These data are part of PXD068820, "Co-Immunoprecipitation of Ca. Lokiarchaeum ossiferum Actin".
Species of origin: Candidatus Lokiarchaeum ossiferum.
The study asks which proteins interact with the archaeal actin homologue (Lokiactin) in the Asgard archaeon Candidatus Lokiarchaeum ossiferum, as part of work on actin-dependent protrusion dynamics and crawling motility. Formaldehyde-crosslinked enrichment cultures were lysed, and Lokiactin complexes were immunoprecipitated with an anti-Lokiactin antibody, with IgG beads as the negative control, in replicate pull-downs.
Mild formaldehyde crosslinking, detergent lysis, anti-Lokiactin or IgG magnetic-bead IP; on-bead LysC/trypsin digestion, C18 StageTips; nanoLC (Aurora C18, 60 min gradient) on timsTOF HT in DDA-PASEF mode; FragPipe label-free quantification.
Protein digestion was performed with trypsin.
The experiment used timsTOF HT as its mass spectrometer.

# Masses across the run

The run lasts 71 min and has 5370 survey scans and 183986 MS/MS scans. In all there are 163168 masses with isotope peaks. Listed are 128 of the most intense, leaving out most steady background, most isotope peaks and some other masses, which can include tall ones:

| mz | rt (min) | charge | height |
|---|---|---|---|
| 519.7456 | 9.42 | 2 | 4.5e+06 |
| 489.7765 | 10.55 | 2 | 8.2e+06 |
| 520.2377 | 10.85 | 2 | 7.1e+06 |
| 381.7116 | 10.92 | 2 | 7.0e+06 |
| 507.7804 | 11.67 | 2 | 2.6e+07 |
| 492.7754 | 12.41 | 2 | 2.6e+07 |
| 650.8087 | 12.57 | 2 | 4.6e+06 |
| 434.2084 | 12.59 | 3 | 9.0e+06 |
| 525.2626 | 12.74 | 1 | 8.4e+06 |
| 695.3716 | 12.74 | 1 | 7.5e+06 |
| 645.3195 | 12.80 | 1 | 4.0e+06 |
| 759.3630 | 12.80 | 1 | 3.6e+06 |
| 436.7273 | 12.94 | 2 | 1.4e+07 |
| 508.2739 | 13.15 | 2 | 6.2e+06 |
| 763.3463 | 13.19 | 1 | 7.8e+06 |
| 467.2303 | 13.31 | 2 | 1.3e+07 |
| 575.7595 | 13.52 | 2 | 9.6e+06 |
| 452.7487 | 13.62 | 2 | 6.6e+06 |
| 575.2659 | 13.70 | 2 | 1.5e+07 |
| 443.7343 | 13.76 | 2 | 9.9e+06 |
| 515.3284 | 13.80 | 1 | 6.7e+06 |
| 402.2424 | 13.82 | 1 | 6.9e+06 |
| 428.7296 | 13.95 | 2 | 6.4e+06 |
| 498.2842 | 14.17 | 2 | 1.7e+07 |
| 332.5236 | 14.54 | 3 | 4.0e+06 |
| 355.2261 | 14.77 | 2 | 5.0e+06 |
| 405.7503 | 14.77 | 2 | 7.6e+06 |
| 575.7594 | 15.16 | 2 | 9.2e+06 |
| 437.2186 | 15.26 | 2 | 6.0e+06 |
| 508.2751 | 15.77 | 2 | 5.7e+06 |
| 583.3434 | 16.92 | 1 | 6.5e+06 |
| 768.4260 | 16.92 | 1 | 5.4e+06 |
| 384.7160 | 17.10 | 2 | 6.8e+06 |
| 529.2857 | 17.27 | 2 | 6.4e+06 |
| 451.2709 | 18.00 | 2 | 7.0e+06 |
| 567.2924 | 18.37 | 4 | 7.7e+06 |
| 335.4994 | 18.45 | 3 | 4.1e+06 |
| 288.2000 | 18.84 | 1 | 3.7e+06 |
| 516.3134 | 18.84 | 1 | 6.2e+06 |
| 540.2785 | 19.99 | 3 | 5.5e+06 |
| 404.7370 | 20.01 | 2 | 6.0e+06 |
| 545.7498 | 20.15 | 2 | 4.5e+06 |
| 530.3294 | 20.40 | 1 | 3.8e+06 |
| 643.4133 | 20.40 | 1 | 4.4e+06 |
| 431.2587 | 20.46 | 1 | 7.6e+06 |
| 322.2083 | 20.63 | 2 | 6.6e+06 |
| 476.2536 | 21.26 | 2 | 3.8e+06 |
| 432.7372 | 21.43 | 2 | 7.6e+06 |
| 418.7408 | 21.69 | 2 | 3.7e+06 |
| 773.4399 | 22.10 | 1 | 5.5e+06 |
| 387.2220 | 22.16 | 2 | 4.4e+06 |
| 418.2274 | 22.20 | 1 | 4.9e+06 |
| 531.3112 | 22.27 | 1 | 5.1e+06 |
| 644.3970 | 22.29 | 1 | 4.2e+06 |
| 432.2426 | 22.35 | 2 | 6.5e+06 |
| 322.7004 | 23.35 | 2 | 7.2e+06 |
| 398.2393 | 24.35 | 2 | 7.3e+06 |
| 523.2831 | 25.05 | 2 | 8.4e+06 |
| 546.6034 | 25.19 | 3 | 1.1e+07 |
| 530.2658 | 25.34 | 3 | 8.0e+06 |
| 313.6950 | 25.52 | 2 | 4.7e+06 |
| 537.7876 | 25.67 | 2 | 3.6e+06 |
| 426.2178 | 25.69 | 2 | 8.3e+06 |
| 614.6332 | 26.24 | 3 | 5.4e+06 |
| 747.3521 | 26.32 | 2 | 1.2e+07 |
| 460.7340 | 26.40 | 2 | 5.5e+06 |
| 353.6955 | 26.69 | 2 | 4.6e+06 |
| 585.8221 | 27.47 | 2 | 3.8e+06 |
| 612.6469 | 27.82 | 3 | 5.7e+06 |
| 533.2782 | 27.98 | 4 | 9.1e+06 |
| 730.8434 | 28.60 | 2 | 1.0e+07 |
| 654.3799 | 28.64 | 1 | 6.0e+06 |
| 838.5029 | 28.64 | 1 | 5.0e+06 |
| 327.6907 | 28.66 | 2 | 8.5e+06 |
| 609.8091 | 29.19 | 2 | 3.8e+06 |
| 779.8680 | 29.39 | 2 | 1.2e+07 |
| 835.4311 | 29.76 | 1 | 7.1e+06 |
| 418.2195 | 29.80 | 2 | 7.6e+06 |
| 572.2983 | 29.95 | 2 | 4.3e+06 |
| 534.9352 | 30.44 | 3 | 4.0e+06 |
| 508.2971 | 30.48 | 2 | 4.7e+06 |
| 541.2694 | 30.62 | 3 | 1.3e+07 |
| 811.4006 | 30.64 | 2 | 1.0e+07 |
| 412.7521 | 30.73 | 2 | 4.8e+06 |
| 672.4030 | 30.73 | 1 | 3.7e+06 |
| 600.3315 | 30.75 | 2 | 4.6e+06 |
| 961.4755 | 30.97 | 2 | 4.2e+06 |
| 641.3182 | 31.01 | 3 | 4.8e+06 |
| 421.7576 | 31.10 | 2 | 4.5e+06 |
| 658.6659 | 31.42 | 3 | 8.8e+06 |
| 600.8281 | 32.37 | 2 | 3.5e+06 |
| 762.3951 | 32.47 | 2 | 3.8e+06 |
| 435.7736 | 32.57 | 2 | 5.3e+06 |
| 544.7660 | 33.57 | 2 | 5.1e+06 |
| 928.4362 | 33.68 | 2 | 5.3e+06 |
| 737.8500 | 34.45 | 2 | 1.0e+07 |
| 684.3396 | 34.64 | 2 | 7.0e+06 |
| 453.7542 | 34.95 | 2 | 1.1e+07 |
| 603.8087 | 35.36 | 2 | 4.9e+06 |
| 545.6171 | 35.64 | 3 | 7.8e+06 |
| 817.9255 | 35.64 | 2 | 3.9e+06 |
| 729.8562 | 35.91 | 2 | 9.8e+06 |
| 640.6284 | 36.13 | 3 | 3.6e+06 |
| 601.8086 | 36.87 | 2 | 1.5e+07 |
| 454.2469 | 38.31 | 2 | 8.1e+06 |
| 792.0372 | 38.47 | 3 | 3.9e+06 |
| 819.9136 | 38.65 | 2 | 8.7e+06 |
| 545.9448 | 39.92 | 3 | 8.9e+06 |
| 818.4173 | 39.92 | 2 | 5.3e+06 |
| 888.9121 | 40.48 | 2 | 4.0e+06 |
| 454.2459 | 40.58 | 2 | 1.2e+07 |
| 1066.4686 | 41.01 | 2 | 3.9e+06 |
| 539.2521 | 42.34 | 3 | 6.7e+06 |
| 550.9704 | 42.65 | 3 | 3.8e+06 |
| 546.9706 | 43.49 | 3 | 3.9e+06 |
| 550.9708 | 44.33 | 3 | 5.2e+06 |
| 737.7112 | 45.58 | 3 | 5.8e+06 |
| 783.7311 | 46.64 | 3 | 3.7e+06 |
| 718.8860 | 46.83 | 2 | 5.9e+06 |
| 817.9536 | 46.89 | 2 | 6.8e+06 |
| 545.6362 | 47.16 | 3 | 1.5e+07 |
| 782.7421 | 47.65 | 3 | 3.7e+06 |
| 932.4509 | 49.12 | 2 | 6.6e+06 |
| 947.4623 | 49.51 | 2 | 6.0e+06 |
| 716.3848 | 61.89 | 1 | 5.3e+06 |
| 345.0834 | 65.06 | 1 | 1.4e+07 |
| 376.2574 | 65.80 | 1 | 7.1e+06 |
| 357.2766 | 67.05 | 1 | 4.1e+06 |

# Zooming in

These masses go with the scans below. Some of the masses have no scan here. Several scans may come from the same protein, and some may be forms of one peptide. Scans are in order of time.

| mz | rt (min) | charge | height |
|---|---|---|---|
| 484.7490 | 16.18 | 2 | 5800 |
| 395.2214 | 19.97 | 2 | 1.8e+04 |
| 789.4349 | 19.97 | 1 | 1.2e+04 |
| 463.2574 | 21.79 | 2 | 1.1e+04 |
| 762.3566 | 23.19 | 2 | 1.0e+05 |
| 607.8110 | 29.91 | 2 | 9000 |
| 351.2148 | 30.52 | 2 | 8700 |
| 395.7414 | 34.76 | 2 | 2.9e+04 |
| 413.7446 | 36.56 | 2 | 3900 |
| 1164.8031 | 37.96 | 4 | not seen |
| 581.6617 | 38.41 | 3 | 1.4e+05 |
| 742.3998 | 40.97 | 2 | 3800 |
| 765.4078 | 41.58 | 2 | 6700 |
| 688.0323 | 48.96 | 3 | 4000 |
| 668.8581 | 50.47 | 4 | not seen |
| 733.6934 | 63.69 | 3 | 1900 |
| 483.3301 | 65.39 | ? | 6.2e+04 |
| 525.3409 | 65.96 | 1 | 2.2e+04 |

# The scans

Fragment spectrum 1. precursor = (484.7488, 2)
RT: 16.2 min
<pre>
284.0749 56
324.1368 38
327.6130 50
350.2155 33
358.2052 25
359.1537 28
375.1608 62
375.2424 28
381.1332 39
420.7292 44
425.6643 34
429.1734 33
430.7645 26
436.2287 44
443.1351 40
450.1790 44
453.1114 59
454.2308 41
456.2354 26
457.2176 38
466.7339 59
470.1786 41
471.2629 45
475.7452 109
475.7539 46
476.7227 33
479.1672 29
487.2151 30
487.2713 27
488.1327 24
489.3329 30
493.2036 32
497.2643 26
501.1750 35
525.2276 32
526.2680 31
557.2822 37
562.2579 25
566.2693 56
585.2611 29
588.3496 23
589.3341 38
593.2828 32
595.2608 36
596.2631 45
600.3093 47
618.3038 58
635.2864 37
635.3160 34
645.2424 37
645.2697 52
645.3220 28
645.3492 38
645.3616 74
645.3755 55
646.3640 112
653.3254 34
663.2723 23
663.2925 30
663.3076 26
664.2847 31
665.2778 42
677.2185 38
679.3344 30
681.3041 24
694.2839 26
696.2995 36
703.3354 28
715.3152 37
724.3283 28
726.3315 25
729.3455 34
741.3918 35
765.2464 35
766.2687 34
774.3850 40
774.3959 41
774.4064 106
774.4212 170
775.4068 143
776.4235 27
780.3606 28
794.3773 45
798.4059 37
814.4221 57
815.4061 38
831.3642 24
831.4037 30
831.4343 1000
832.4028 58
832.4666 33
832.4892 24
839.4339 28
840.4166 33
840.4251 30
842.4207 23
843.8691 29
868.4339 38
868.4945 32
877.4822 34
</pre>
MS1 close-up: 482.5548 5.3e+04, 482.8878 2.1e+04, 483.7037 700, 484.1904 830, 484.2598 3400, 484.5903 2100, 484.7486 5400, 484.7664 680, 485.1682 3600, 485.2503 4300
Interpretation: HGEGNVSLR, very strong
Protein: L-fuculose phosphate aldolase (NEF87_003185, A0ABY6HTQ4)
Interpreted peaks:
y(3): 375.2424
y(5): 588.3496
y(6): 645.3616
y(7): 774.4064
y(8): 831.4343
b(7): 681.3041
b(8): 794.3773
y(3)-NH3: 358.2052
b(7)-H2O: 663.2925
precursor-H2O^2+: 475.7452

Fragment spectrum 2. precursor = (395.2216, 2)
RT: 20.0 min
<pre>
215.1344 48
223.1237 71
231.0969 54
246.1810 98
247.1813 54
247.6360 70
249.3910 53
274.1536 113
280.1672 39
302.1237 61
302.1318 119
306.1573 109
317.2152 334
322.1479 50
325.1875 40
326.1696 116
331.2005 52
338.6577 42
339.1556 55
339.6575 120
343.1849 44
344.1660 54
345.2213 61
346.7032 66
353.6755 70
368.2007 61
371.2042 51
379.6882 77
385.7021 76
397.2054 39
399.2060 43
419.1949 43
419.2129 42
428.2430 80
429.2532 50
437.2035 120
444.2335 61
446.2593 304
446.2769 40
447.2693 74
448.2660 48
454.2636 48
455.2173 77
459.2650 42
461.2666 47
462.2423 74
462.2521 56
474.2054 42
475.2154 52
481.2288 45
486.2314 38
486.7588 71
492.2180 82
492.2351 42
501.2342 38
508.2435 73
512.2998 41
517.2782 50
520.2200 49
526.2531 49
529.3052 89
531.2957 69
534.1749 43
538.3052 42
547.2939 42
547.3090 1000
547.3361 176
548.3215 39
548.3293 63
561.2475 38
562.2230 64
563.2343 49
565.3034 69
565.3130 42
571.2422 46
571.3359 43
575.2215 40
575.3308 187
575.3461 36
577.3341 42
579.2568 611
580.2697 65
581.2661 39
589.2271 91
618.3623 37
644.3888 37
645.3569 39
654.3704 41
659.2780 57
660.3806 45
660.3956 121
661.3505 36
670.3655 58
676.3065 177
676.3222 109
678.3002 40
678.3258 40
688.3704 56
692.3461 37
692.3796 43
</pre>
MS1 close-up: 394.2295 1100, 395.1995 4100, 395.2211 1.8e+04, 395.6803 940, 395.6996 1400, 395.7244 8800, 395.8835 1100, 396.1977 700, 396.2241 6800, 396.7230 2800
Interpretation: ELTEAVK, strong
Protein: Small ribosomal subunit protein uS3 (rps3, A0ABY6HWR7)
Interpreted peaks:
y(2): 246.1810
y(3): 317.2152
y(4): 446.2593
y(5): 547.3090
y(5)^2+: 274.1536
y(6): 660.3956
y(4)-H2O: 428.2430
y(5)-H2O: 529.3052
b(3)-H2O: 326.1696
b(4)-H2O: 455.2173
b(5)-H2O: 526.2531
int TEA: 302.1318

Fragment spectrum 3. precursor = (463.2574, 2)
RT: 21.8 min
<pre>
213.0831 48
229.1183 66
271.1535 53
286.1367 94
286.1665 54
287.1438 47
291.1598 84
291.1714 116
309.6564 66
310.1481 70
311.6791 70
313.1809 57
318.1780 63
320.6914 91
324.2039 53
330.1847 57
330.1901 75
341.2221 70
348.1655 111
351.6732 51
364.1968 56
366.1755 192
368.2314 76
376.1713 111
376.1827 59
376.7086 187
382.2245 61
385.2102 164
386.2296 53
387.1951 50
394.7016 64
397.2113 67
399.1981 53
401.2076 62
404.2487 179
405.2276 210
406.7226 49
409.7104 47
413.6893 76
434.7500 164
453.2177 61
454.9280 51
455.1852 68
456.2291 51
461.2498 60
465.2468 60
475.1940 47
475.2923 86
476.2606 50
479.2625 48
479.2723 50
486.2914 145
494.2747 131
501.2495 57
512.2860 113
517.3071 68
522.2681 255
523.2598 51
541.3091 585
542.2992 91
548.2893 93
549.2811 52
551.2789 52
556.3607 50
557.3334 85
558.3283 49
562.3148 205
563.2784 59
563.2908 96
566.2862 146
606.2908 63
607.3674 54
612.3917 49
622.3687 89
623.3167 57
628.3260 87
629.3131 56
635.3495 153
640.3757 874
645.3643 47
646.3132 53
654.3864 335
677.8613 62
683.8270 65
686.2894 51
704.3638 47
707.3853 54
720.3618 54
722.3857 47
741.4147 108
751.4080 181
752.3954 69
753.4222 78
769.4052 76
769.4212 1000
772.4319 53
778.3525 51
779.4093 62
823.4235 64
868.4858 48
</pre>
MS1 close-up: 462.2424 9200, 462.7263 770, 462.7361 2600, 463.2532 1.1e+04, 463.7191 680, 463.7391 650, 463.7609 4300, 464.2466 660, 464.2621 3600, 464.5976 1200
Interpretation: GVEVHISGK, very strong
Protein: Small ribosomal subunit protein uS3 (rps3, A0ABY6HWR7)
Interpreted peaks:
y(3): 291.1714
y(4): 404.2487
y(5): 541.3091
y(5)^2+: 271.1535
y(6): 640.3757
y(6)^2+: 320.6914
y(7): 769.4212
y(8): 868.4858
y(8)^2+: 434.7500
b(3): 286.1367
b(4): 385.2102
b(5): 522.2681
b(6): 635.3495
b(6)^2+: 318.1780
b(7): 722.3857
b(8): 779.4093
y(6)-H2O: 622.3687
y(7)-H2O: 751.4080
y(7)-NH3: 752.3954
b(7)-H2O: 704.3638
a(5): 494.2747
int VE: 229.1183
int EVH-H2O: 348.1655
int EVH: 366.1755
int VEVH: 465.2468
int EVHI: 479.2625

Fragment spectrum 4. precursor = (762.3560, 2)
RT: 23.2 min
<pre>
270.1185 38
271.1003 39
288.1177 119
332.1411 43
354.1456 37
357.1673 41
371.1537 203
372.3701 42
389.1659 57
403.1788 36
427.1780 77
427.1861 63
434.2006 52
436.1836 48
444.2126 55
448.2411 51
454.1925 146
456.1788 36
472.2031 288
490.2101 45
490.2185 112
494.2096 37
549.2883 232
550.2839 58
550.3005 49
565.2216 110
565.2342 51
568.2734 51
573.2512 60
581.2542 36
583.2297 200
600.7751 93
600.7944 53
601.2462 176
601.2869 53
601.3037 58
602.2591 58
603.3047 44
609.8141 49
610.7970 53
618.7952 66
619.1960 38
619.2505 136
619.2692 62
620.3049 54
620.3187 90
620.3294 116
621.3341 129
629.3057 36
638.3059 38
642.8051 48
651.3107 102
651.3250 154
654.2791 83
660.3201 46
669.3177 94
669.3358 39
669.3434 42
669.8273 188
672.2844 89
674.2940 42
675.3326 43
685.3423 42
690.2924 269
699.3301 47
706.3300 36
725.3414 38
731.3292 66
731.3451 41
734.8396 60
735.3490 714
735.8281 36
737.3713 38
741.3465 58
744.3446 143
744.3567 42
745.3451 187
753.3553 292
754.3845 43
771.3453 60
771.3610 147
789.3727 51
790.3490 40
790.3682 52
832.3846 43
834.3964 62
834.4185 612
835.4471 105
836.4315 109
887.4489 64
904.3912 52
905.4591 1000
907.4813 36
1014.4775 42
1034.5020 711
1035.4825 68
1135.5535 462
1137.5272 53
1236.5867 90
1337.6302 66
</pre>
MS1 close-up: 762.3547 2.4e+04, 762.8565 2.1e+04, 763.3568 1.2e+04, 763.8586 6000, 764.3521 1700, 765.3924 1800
Interpretation: GETTTEAVDATTAEK, moderate
Interpreted peaks:
y(4): 448.2411
y(5): 549.2883
y(6): 620.3294
y(7): 735.3490
y(8): 834.4185
y(9): 905.4591
y(10): 1034.5020
y(11): 1135.5535
y(11)^2+: 568.2734
y(12): 1236.5867
y(12)^2+: 618.7952
y(13): 1337.6302
y(13)^2+: 669.3177
b(3): 288.1177
b(4): 389.1659
b(5): 490.2185
b(6): 619.2505
b(7): 690.2924
b(8): 789.3727
b(9): 904.3912
y(6)-NH3: 603.3047
y(9)-H2O: 887.4489
y(13)-H2O^2+: 660.3201
y(14)-NH3^2+: 725.3414
b(4)-H2O: 371.1537
b(5)-H2O: 472.2031
b(6)-H2O: 601.2462
b(7)-H2O: 672.2844
b(8)-H2O: 771.3453
precursor-H2O^2+: 753.3553
int TTEA: 403.1788

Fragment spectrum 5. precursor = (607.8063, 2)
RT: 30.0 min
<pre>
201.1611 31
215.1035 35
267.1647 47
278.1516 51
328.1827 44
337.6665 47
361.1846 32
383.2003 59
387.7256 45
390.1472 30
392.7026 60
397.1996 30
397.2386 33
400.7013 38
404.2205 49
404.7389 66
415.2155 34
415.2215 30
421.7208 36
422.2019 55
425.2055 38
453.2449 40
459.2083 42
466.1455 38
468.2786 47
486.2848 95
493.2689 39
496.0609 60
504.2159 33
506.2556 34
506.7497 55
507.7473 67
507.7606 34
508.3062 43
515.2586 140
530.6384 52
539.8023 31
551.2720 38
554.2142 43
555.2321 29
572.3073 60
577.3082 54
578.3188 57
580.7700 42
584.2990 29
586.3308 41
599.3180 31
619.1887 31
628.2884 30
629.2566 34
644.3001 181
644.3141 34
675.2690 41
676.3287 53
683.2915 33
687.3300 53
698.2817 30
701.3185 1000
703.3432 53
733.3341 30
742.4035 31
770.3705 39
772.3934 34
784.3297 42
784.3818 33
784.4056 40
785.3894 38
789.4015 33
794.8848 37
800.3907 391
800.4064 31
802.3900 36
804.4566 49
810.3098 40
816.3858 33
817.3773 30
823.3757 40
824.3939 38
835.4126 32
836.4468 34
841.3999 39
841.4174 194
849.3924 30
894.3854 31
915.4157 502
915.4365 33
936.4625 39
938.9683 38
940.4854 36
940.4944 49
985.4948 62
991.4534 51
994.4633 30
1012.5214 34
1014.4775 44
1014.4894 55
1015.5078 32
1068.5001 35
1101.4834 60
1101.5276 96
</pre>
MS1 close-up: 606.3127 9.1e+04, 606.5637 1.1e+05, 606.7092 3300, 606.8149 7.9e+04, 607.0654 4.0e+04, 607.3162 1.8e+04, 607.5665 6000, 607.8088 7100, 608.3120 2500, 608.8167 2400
Interpretation: LSVDVGEENPR, very strong
Protein: tRNA-binding domain-containing protein (NEF87_002921, A0ABY6HVM4)
Interpreted peaks:
y(4): 515.2586
y(5): 644.3001
y(6): 701.3185
y(7): 800.3907
y(7)^2+: 400.7013
y(8): 915.4157
y(9): 1014.4894
y(9)^2+: 507.7473
y(10): 1101.5276
y(10)^2+: 551.2720
b(4): 415.2215
int VD: 215.1035

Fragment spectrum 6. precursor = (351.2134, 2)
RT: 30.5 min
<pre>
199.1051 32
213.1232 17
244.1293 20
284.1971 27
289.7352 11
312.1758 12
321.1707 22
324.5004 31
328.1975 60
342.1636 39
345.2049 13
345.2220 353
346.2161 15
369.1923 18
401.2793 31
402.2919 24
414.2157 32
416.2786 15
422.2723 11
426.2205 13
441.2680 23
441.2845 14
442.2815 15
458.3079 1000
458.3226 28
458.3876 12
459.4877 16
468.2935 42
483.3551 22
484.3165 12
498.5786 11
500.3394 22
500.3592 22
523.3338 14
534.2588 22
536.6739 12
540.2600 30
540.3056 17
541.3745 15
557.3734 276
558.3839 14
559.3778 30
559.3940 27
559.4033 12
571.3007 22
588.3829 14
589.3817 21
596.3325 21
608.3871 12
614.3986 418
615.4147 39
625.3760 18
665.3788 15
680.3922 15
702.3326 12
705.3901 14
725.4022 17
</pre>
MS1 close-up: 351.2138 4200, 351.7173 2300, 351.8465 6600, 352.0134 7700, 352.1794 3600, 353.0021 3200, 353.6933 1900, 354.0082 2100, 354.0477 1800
Interpretation: SGVLGIR, strong
Protein: Small ribosomal subunit protein uS3 (rps3, A0ABY6HWR7)
Interpreted peaks:
y(3): 345.2220
y(4): 458.3079
y(5): 557.3734
y(6): 614.3986
b(3): 244.1293
y(3)-NH3: 328.1975
y(4)-NH3: 441.2845
int LGI: 284.1971

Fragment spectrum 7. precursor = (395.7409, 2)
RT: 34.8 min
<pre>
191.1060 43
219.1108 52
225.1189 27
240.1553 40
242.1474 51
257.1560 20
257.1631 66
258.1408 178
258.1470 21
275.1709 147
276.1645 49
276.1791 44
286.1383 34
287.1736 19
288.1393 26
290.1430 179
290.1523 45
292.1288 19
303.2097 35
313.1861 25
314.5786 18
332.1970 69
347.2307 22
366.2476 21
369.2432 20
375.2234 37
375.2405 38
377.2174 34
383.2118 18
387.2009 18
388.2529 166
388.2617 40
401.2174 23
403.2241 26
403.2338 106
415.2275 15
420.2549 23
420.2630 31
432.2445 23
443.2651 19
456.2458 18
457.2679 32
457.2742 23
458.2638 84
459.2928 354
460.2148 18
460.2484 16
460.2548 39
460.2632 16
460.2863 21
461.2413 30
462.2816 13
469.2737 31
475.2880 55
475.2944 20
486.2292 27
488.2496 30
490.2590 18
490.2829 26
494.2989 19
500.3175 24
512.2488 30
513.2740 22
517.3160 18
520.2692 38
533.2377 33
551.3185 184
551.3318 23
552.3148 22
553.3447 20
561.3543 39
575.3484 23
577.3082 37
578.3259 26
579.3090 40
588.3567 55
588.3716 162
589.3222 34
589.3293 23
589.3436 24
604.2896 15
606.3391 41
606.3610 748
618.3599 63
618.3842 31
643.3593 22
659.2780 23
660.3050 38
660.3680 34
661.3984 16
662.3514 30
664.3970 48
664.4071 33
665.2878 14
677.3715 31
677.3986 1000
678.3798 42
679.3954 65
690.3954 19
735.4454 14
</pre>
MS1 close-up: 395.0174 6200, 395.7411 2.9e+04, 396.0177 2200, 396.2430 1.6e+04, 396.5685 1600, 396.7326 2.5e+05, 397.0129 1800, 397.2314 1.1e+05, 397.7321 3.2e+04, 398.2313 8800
Interpretation: IAFAIQK, very strong
Protein: Small ribosomal subunit protein uS3 (rps3, A0ABY6HWR7)
Interpreted peaks:
y(2): 275.1709
y(3): 388.2529
y(4): 459.2928
y(5): 606.3610
y(6): 677.3986
b(3): 332.1970
b(4): 403.2338
y(2)-H2O: 257.1631
y(2)-NH3: 258.1470
y(5)-NH3: 589.3293
y(6)-NH3: 660.3680
a(4): 375.2405
int AF: 219.1108
int AFA: 290.1523
int AIQ: 313.1861
int FAIQ: 460.2548

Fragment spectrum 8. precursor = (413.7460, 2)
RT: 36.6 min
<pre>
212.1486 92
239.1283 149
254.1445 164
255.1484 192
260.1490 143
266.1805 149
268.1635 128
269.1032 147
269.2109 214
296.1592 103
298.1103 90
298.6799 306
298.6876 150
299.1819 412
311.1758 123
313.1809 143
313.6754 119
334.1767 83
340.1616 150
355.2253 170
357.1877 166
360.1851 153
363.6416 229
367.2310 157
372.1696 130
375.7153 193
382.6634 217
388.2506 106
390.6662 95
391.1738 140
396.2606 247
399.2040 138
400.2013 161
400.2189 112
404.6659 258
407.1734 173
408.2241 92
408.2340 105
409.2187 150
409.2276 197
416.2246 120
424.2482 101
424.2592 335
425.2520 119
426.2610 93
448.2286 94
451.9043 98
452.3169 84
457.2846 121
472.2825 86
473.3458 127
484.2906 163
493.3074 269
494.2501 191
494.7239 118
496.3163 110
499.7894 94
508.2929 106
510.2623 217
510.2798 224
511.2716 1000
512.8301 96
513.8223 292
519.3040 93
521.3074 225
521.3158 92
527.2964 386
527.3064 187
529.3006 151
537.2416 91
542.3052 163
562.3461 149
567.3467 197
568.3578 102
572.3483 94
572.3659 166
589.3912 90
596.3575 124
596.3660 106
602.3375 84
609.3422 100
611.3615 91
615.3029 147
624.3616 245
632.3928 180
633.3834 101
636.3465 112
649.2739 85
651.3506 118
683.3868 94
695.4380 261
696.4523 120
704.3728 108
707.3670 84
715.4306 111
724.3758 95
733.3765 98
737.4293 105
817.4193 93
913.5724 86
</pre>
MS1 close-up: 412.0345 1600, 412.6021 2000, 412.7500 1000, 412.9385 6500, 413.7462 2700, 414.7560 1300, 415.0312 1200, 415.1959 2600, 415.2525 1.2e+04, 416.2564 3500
Interpretation: MKPGIPIA, strong
Protein: tRNA-binding domain-containing protein (NEF87_002921, A0ABY6HVM4)
Interpreted peaks:
y(6): 567.3467
y(7): 695.4380
b(3): 357.1877
b(5): 527.2964
b(7): 737.4293
b(3)-NH3: 340.1616
b(5)-NH3: 510.2798
b(5)-H2O^2+: 255.1484

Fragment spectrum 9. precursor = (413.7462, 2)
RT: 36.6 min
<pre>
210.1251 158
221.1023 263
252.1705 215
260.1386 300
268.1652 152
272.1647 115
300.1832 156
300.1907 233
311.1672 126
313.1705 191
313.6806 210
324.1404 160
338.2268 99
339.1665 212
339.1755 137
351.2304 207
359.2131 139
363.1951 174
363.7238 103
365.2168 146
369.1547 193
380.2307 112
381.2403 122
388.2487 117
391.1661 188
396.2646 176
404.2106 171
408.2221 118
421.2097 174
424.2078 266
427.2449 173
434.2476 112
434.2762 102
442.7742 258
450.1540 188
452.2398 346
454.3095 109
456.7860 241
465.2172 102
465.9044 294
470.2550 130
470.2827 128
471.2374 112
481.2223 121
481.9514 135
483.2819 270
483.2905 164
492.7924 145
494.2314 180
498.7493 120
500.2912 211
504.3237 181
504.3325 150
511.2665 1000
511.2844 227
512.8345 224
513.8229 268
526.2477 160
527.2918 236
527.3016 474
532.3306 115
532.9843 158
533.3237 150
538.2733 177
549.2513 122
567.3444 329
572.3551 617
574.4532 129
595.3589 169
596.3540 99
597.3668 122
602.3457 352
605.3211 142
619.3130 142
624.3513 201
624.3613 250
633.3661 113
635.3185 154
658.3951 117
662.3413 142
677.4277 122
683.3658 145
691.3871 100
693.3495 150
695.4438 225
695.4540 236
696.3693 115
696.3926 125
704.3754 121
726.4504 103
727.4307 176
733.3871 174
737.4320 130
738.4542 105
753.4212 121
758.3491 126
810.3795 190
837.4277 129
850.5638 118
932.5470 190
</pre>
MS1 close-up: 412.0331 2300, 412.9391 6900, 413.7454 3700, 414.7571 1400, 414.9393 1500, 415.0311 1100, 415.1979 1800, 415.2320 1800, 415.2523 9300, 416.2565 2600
Same precursor as scan 8 and at about the same time. Recurring here: that scan's b(5), b(7), y(6) and y(7).
Interpretation: MKPGIPIA, strong
Protein: tRNA-binding domain-containing protein (NEF87_002921, A0ABY6HVM4)
Interpreted peaks:
y(3): 300.1907
y(6): 567.3444
y(7): 695.4438
b(2): 260.1386
b(5): 527.3016
b(6): 624.3513
b(7): 737.4320
a(6): 596.3540

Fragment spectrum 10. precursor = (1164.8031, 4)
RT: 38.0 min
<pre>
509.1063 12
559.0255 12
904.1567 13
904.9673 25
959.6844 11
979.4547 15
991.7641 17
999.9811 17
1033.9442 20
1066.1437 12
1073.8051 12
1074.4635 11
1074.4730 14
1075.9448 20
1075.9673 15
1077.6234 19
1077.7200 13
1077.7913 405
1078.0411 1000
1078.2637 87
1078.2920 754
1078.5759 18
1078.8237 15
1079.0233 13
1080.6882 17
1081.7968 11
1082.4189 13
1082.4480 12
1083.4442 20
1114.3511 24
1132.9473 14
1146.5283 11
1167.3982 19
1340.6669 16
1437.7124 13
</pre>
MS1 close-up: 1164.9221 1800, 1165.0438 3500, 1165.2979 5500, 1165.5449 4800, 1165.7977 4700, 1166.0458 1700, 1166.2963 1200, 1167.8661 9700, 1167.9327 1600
Interpretation: no reliable match

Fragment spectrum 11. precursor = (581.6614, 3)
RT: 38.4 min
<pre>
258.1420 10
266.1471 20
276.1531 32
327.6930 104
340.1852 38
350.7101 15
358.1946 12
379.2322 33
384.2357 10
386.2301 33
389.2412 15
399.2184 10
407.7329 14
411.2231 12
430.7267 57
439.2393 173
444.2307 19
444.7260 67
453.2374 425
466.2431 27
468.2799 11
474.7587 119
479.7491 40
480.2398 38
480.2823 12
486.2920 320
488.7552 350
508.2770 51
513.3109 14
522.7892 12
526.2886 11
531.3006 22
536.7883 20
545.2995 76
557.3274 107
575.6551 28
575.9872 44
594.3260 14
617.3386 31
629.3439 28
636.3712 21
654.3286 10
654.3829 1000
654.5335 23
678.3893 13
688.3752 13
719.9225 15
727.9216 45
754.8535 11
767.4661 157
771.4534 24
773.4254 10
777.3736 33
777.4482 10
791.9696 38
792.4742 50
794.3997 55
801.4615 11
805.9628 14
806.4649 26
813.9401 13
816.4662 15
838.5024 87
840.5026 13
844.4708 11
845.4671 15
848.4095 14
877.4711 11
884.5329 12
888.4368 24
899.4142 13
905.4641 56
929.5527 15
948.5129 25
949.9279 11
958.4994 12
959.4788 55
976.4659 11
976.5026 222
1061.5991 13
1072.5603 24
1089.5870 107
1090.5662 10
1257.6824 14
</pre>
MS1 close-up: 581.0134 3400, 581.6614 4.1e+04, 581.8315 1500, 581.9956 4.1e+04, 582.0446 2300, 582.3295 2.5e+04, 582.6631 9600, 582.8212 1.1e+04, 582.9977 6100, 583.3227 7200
Interpretation: no reliable match

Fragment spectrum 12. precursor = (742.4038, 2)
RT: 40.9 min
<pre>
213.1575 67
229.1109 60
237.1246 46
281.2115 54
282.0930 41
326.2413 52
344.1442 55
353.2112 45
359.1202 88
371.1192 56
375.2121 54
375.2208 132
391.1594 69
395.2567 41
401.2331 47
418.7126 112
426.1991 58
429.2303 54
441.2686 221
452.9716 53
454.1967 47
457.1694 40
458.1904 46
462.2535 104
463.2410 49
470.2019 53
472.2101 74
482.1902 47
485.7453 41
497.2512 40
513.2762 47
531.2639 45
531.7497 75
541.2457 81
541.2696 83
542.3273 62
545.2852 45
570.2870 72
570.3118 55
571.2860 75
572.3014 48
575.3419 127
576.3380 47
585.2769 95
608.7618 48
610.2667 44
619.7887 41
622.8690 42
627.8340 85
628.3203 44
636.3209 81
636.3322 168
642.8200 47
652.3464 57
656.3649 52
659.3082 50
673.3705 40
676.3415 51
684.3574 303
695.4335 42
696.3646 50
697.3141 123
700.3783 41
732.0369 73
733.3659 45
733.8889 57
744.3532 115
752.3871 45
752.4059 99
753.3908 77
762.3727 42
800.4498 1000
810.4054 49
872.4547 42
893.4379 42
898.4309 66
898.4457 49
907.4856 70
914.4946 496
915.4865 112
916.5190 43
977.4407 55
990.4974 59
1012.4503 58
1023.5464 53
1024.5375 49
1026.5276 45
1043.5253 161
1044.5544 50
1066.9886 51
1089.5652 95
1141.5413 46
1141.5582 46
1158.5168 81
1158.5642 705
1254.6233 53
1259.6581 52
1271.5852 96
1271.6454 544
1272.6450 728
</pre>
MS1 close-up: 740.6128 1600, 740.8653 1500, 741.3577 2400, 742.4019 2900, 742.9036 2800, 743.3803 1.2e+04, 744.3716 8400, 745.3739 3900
Interpretation: VIIDENPQLSDIK, very strong
Protein: BioF2-like acetyltransferase domain-containing protein (NEF87_004335, A0ABY6HXA8)
Interpreted peaks:
y(3): 375.2208
y(4): 462.2535
y(5): 575.3419
y(7): 800.4498
y(8): 914.4946
y(9): 1043.5253
y(10): 1158.5642
y(11): 1271.6454
y(11)^2+: 636.3322
b(2): 213.1575
b(3): 326.2413
b(4): 441.2686
b(5): 570.3118
b(6): 684.3574
y(9)-NH3: 1026.5276
y(9)-H2O^2+: 513.2762
y(10)-NH3: 1141.5413
y(11)-NH3: 1254.6233
precursor-NH3^2+: 733.8889
int DEN: 359.1202
int LSDI: 429.2303
y(11) isotope: 1272.6450

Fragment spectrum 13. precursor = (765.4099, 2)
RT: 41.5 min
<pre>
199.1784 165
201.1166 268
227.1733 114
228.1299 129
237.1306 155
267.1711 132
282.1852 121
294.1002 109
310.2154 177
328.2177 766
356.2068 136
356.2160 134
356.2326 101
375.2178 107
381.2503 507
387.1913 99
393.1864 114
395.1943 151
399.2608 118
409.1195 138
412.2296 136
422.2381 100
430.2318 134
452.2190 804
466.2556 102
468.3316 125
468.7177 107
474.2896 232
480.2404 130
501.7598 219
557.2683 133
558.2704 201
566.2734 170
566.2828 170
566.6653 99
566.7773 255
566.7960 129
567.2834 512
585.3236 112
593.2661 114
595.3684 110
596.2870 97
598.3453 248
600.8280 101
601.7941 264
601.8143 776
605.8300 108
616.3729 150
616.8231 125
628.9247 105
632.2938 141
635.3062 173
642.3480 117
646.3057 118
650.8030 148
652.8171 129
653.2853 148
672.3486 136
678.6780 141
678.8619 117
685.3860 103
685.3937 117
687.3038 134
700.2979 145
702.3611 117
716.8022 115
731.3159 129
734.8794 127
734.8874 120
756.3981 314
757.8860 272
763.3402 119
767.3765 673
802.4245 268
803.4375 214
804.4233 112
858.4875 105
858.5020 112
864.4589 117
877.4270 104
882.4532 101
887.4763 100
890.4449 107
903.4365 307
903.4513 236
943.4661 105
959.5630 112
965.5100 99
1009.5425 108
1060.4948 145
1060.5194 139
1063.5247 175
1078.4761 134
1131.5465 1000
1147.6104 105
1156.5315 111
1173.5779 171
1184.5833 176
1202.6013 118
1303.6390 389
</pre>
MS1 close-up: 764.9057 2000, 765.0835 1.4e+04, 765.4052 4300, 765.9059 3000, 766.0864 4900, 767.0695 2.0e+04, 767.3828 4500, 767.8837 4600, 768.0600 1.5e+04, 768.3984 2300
Interpretation: IITAPGTLEGGDVMR, strong
Protein: N(G),N(G)-dimethylarginine dimethylaminohydrolase (NEF87_001307, A0ABY6HRK3)
Interpreted peaks:
y(7): 763.3402
y(11): 1131.5465
y(11)^2+: 566.2734
y(12): 1202.6013
y(12)^2+: 601.7941
y(13): 1303.6390
b(2): 227.1733
b(3): 328.2177
b(4): 399.2608
y(9)-H2O^2+: 480.2404
y(11)-H2O^2+: 557.2683
y(12)-H2O: 1184.5833
b(3)-H2O: 310.2154
b(4)-H2O: 381.2503
a(2): 199.1784
precursor-H2O^2+: 756.3981

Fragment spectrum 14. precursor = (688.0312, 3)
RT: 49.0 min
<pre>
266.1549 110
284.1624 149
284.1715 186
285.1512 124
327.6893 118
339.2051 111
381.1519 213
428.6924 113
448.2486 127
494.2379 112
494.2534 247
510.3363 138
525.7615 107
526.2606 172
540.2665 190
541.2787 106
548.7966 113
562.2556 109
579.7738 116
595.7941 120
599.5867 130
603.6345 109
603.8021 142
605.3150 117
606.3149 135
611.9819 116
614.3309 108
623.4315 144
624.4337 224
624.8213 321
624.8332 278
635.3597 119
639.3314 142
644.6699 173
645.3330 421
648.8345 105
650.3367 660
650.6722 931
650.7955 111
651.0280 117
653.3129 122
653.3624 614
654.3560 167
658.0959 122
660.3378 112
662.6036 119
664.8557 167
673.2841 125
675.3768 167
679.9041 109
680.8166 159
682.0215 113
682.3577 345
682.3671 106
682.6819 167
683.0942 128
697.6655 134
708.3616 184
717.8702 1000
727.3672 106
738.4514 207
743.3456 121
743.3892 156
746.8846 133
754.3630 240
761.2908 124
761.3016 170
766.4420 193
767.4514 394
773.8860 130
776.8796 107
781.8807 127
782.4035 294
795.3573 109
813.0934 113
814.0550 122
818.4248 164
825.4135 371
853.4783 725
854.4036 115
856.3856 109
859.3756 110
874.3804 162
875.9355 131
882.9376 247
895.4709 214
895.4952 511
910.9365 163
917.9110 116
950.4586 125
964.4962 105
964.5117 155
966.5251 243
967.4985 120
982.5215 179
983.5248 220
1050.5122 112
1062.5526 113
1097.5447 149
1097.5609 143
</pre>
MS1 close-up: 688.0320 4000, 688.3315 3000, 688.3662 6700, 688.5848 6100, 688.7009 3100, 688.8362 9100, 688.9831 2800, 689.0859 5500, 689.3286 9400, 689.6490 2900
Interpretation: IPQLNSLEANEDDILIHK, very strong
Protein: Uncharacterized protein (NEF87_001452, A0ABY6HNU0)
Interpreted peaks:
y(2): 284.1715
y(4): 510.3363
y(5): 623.4315
y(6): 738.4514
y(7): 853.4783
y(8): 982.5215
y(11)^2+: 648.8345
y(17)^3+: 650.3367
b(3): 339.2051
b(6): 653.3624
b(7): 766.4420
b(8): 895.4952
b(9): 966.5251
y(8)-H2O: 964.5117
y(9)-NH3^2+: 540.2665
b(6)-H2O: 635.3597
b(10)-H2O: 1062.5526
precursor-H2O^3+: 682.0215
precursor-NH3^3+: 682.3577
y(17)^3+ isotope: 650.6722
y(8) isotope: 983.5248

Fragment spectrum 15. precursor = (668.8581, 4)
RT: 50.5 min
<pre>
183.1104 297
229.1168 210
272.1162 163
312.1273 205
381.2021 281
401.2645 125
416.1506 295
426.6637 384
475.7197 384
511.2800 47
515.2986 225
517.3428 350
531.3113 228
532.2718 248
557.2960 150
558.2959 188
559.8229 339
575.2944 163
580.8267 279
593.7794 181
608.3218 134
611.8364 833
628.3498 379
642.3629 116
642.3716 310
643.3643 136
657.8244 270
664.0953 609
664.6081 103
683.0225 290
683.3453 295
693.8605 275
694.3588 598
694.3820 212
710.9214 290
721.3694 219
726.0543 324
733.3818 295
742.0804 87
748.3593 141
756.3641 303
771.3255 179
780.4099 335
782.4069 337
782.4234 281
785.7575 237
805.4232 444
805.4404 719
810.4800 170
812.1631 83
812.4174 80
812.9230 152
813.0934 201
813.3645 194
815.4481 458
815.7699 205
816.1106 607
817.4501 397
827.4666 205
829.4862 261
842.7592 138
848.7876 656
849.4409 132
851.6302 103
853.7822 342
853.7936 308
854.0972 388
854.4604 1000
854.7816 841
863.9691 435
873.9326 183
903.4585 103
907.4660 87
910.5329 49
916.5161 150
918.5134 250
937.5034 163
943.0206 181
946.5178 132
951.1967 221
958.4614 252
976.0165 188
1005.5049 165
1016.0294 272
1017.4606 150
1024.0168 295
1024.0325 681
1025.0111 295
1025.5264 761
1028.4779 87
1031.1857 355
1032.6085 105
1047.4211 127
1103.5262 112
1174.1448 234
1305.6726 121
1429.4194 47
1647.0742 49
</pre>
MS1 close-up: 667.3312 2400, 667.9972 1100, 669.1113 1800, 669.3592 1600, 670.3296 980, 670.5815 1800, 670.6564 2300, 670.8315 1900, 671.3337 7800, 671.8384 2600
Interpretation: IDVGLKPSSEFLMHSIIYQNRPK, very strong
Protein: L-fuculose phosphate aldolase (NEF87_003185, A0ABY6HTQ4)
Interpreted peaks:
y(5): 642.3716
y(6): 805.4232
y(7): 918.5134
y(9)^2+: 559.8229
y(10)^2+: 628.3498
y(11)^2+: 693.8605
y(17)^2+: 1024.0325
y(17)^3+: 683.0225
y(20)^3+: 782.4234
y(21)^3+: 815.4481
y(21)^4+: 611.8364
y(22)^3+: 853.7822
b(2): 229.1168
b(8): 810.4800
b(18)^2+: 1016.0294
b(15)-H2O^2+: 812.4174
precursor-NH3^4+: 664.6081
b(15)-H2O^2+ isotope: 812.9230

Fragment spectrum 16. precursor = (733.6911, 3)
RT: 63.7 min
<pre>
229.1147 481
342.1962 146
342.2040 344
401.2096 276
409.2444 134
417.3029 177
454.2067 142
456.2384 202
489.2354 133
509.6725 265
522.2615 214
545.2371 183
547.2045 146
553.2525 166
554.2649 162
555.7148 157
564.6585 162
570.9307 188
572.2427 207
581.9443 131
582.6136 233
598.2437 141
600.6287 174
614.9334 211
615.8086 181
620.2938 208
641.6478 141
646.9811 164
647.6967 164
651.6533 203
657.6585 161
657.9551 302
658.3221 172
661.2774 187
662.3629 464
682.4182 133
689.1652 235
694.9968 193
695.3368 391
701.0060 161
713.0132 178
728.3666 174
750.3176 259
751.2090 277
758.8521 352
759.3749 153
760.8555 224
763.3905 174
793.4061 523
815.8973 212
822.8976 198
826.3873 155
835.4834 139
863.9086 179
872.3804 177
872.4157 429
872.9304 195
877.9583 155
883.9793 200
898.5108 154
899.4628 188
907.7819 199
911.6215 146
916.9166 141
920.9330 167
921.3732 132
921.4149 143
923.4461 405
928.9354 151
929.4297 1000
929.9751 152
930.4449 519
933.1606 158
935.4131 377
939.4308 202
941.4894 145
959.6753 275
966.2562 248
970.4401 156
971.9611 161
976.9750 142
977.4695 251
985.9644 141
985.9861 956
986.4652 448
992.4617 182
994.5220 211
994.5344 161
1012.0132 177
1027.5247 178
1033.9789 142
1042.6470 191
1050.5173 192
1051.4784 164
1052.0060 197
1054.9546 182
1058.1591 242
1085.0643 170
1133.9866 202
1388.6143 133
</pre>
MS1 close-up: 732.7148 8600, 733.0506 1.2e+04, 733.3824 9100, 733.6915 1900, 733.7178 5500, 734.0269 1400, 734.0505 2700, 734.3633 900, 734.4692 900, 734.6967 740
Interpretation: VELNNLQEMTSFMMDLRK, very strong
Protein: Transcription regulator AsnC/Lrp ligand binding domain-containing protein (NEF87_005023, A0ABY6HZC5)
Interpreted peaks:
y(5): 662.3629
y(6): 793.4061
y(8): 1027.5247
y(11): 1388.6143
y(12)^2+: 758.8521
y(14)^2+: 872.4157
y(15)^2+: 929.4297
y(16)^2+: 985.9861
y(16)^3+: 657.6585
y(17)^2+: 1050.5173
b(2): 229.1147
b(3): 342.2040
b(4): 456.2384
y(14)-NH3^2+: 863.9086
y(15)-NH3^2+: 920.9330
y(16)-H2O^2+: 976.9750
y(16)-NH3^2+: 977.4695
b(5)-NH3: 553.2525
b(8)-NH3: 923.4461

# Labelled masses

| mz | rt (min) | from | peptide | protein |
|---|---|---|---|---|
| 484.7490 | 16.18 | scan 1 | HGEGNVSLR | L-fuculose phosphate aldolase (A0ABY6HTQ4) |
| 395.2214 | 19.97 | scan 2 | ELTEAVK | rps3 |
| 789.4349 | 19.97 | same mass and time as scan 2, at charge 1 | ELTEAVK | rps3 |
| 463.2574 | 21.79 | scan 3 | GVEVHISGK | rps3 |
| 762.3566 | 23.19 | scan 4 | GETTTEAVDATTAEK (uncertain) | - |
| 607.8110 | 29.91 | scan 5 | LSVDVGEENPR | tRNA-binding domain-containing protein (A0ABY6HVM4) |
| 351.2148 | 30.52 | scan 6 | SGVLGIR | rps3 |
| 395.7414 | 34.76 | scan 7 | IAFAIQK | rps3 |
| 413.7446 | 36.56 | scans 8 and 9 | MKPGIPIA | tRNA-binding domain-containing protein (A0ABY6HVM4) |
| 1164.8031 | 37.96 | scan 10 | unknown | - |
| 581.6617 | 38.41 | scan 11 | unknown | - |
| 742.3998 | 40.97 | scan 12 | VIIDENPQLSDIK | BioF2-like acetyltransferase domain-containing protein (A0ABY6HXA8) |
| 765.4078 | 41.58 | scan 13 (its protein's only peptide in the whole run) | IITAPGTLEGGDVMR | N(G),N(G)-dimethylarginine dimethylaminohydrolase (A0ABY6HRK3) (rests on one peptide) |
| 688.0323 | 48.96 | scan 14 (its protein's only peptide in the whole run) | IPQLNSLEANEDDILIHK | Uncharacterized protein (A0ABY6HNU0) (rests on one peptide) |
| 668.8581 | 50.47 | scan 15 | IDVGLKPSSEFLMHSIIYQNRPK | L-fuculose phosphate aldolase (A0ABY6HTQ4) |
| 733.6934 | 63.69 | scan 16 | VELNNLQEMTSFMMDLRK | Transcription regulator AsnC/Lrp ligand binding domain-containing protein (A0ABY6HZC5) |
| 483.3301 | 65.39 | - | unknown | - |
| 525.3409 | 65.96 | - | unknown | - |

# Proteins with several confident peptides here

- Scans 1 and 15: 2 peptides of L-fuculose phosphate aldolase (NEF87_003185, A0ABY6HTQ4). These scans cover residues 27-35 and 69-91 of its 217 residues.
- Scans 2, 3, 6 and 7: 4 peptides of Small ribosomal subunit protein uS3 (rps3, A0ABY6HWR7). These scans cover residues 64-70, 99-105, 127-135 and 173-179 of its 264 residues.
- Scans 5, 8 and 9: 2 peptides of tRNA-binding domain-containing protein (NEF87_002921, A0ABY6HVM4). These scans cover residues 45-55 and 117-124 of its 124 residues.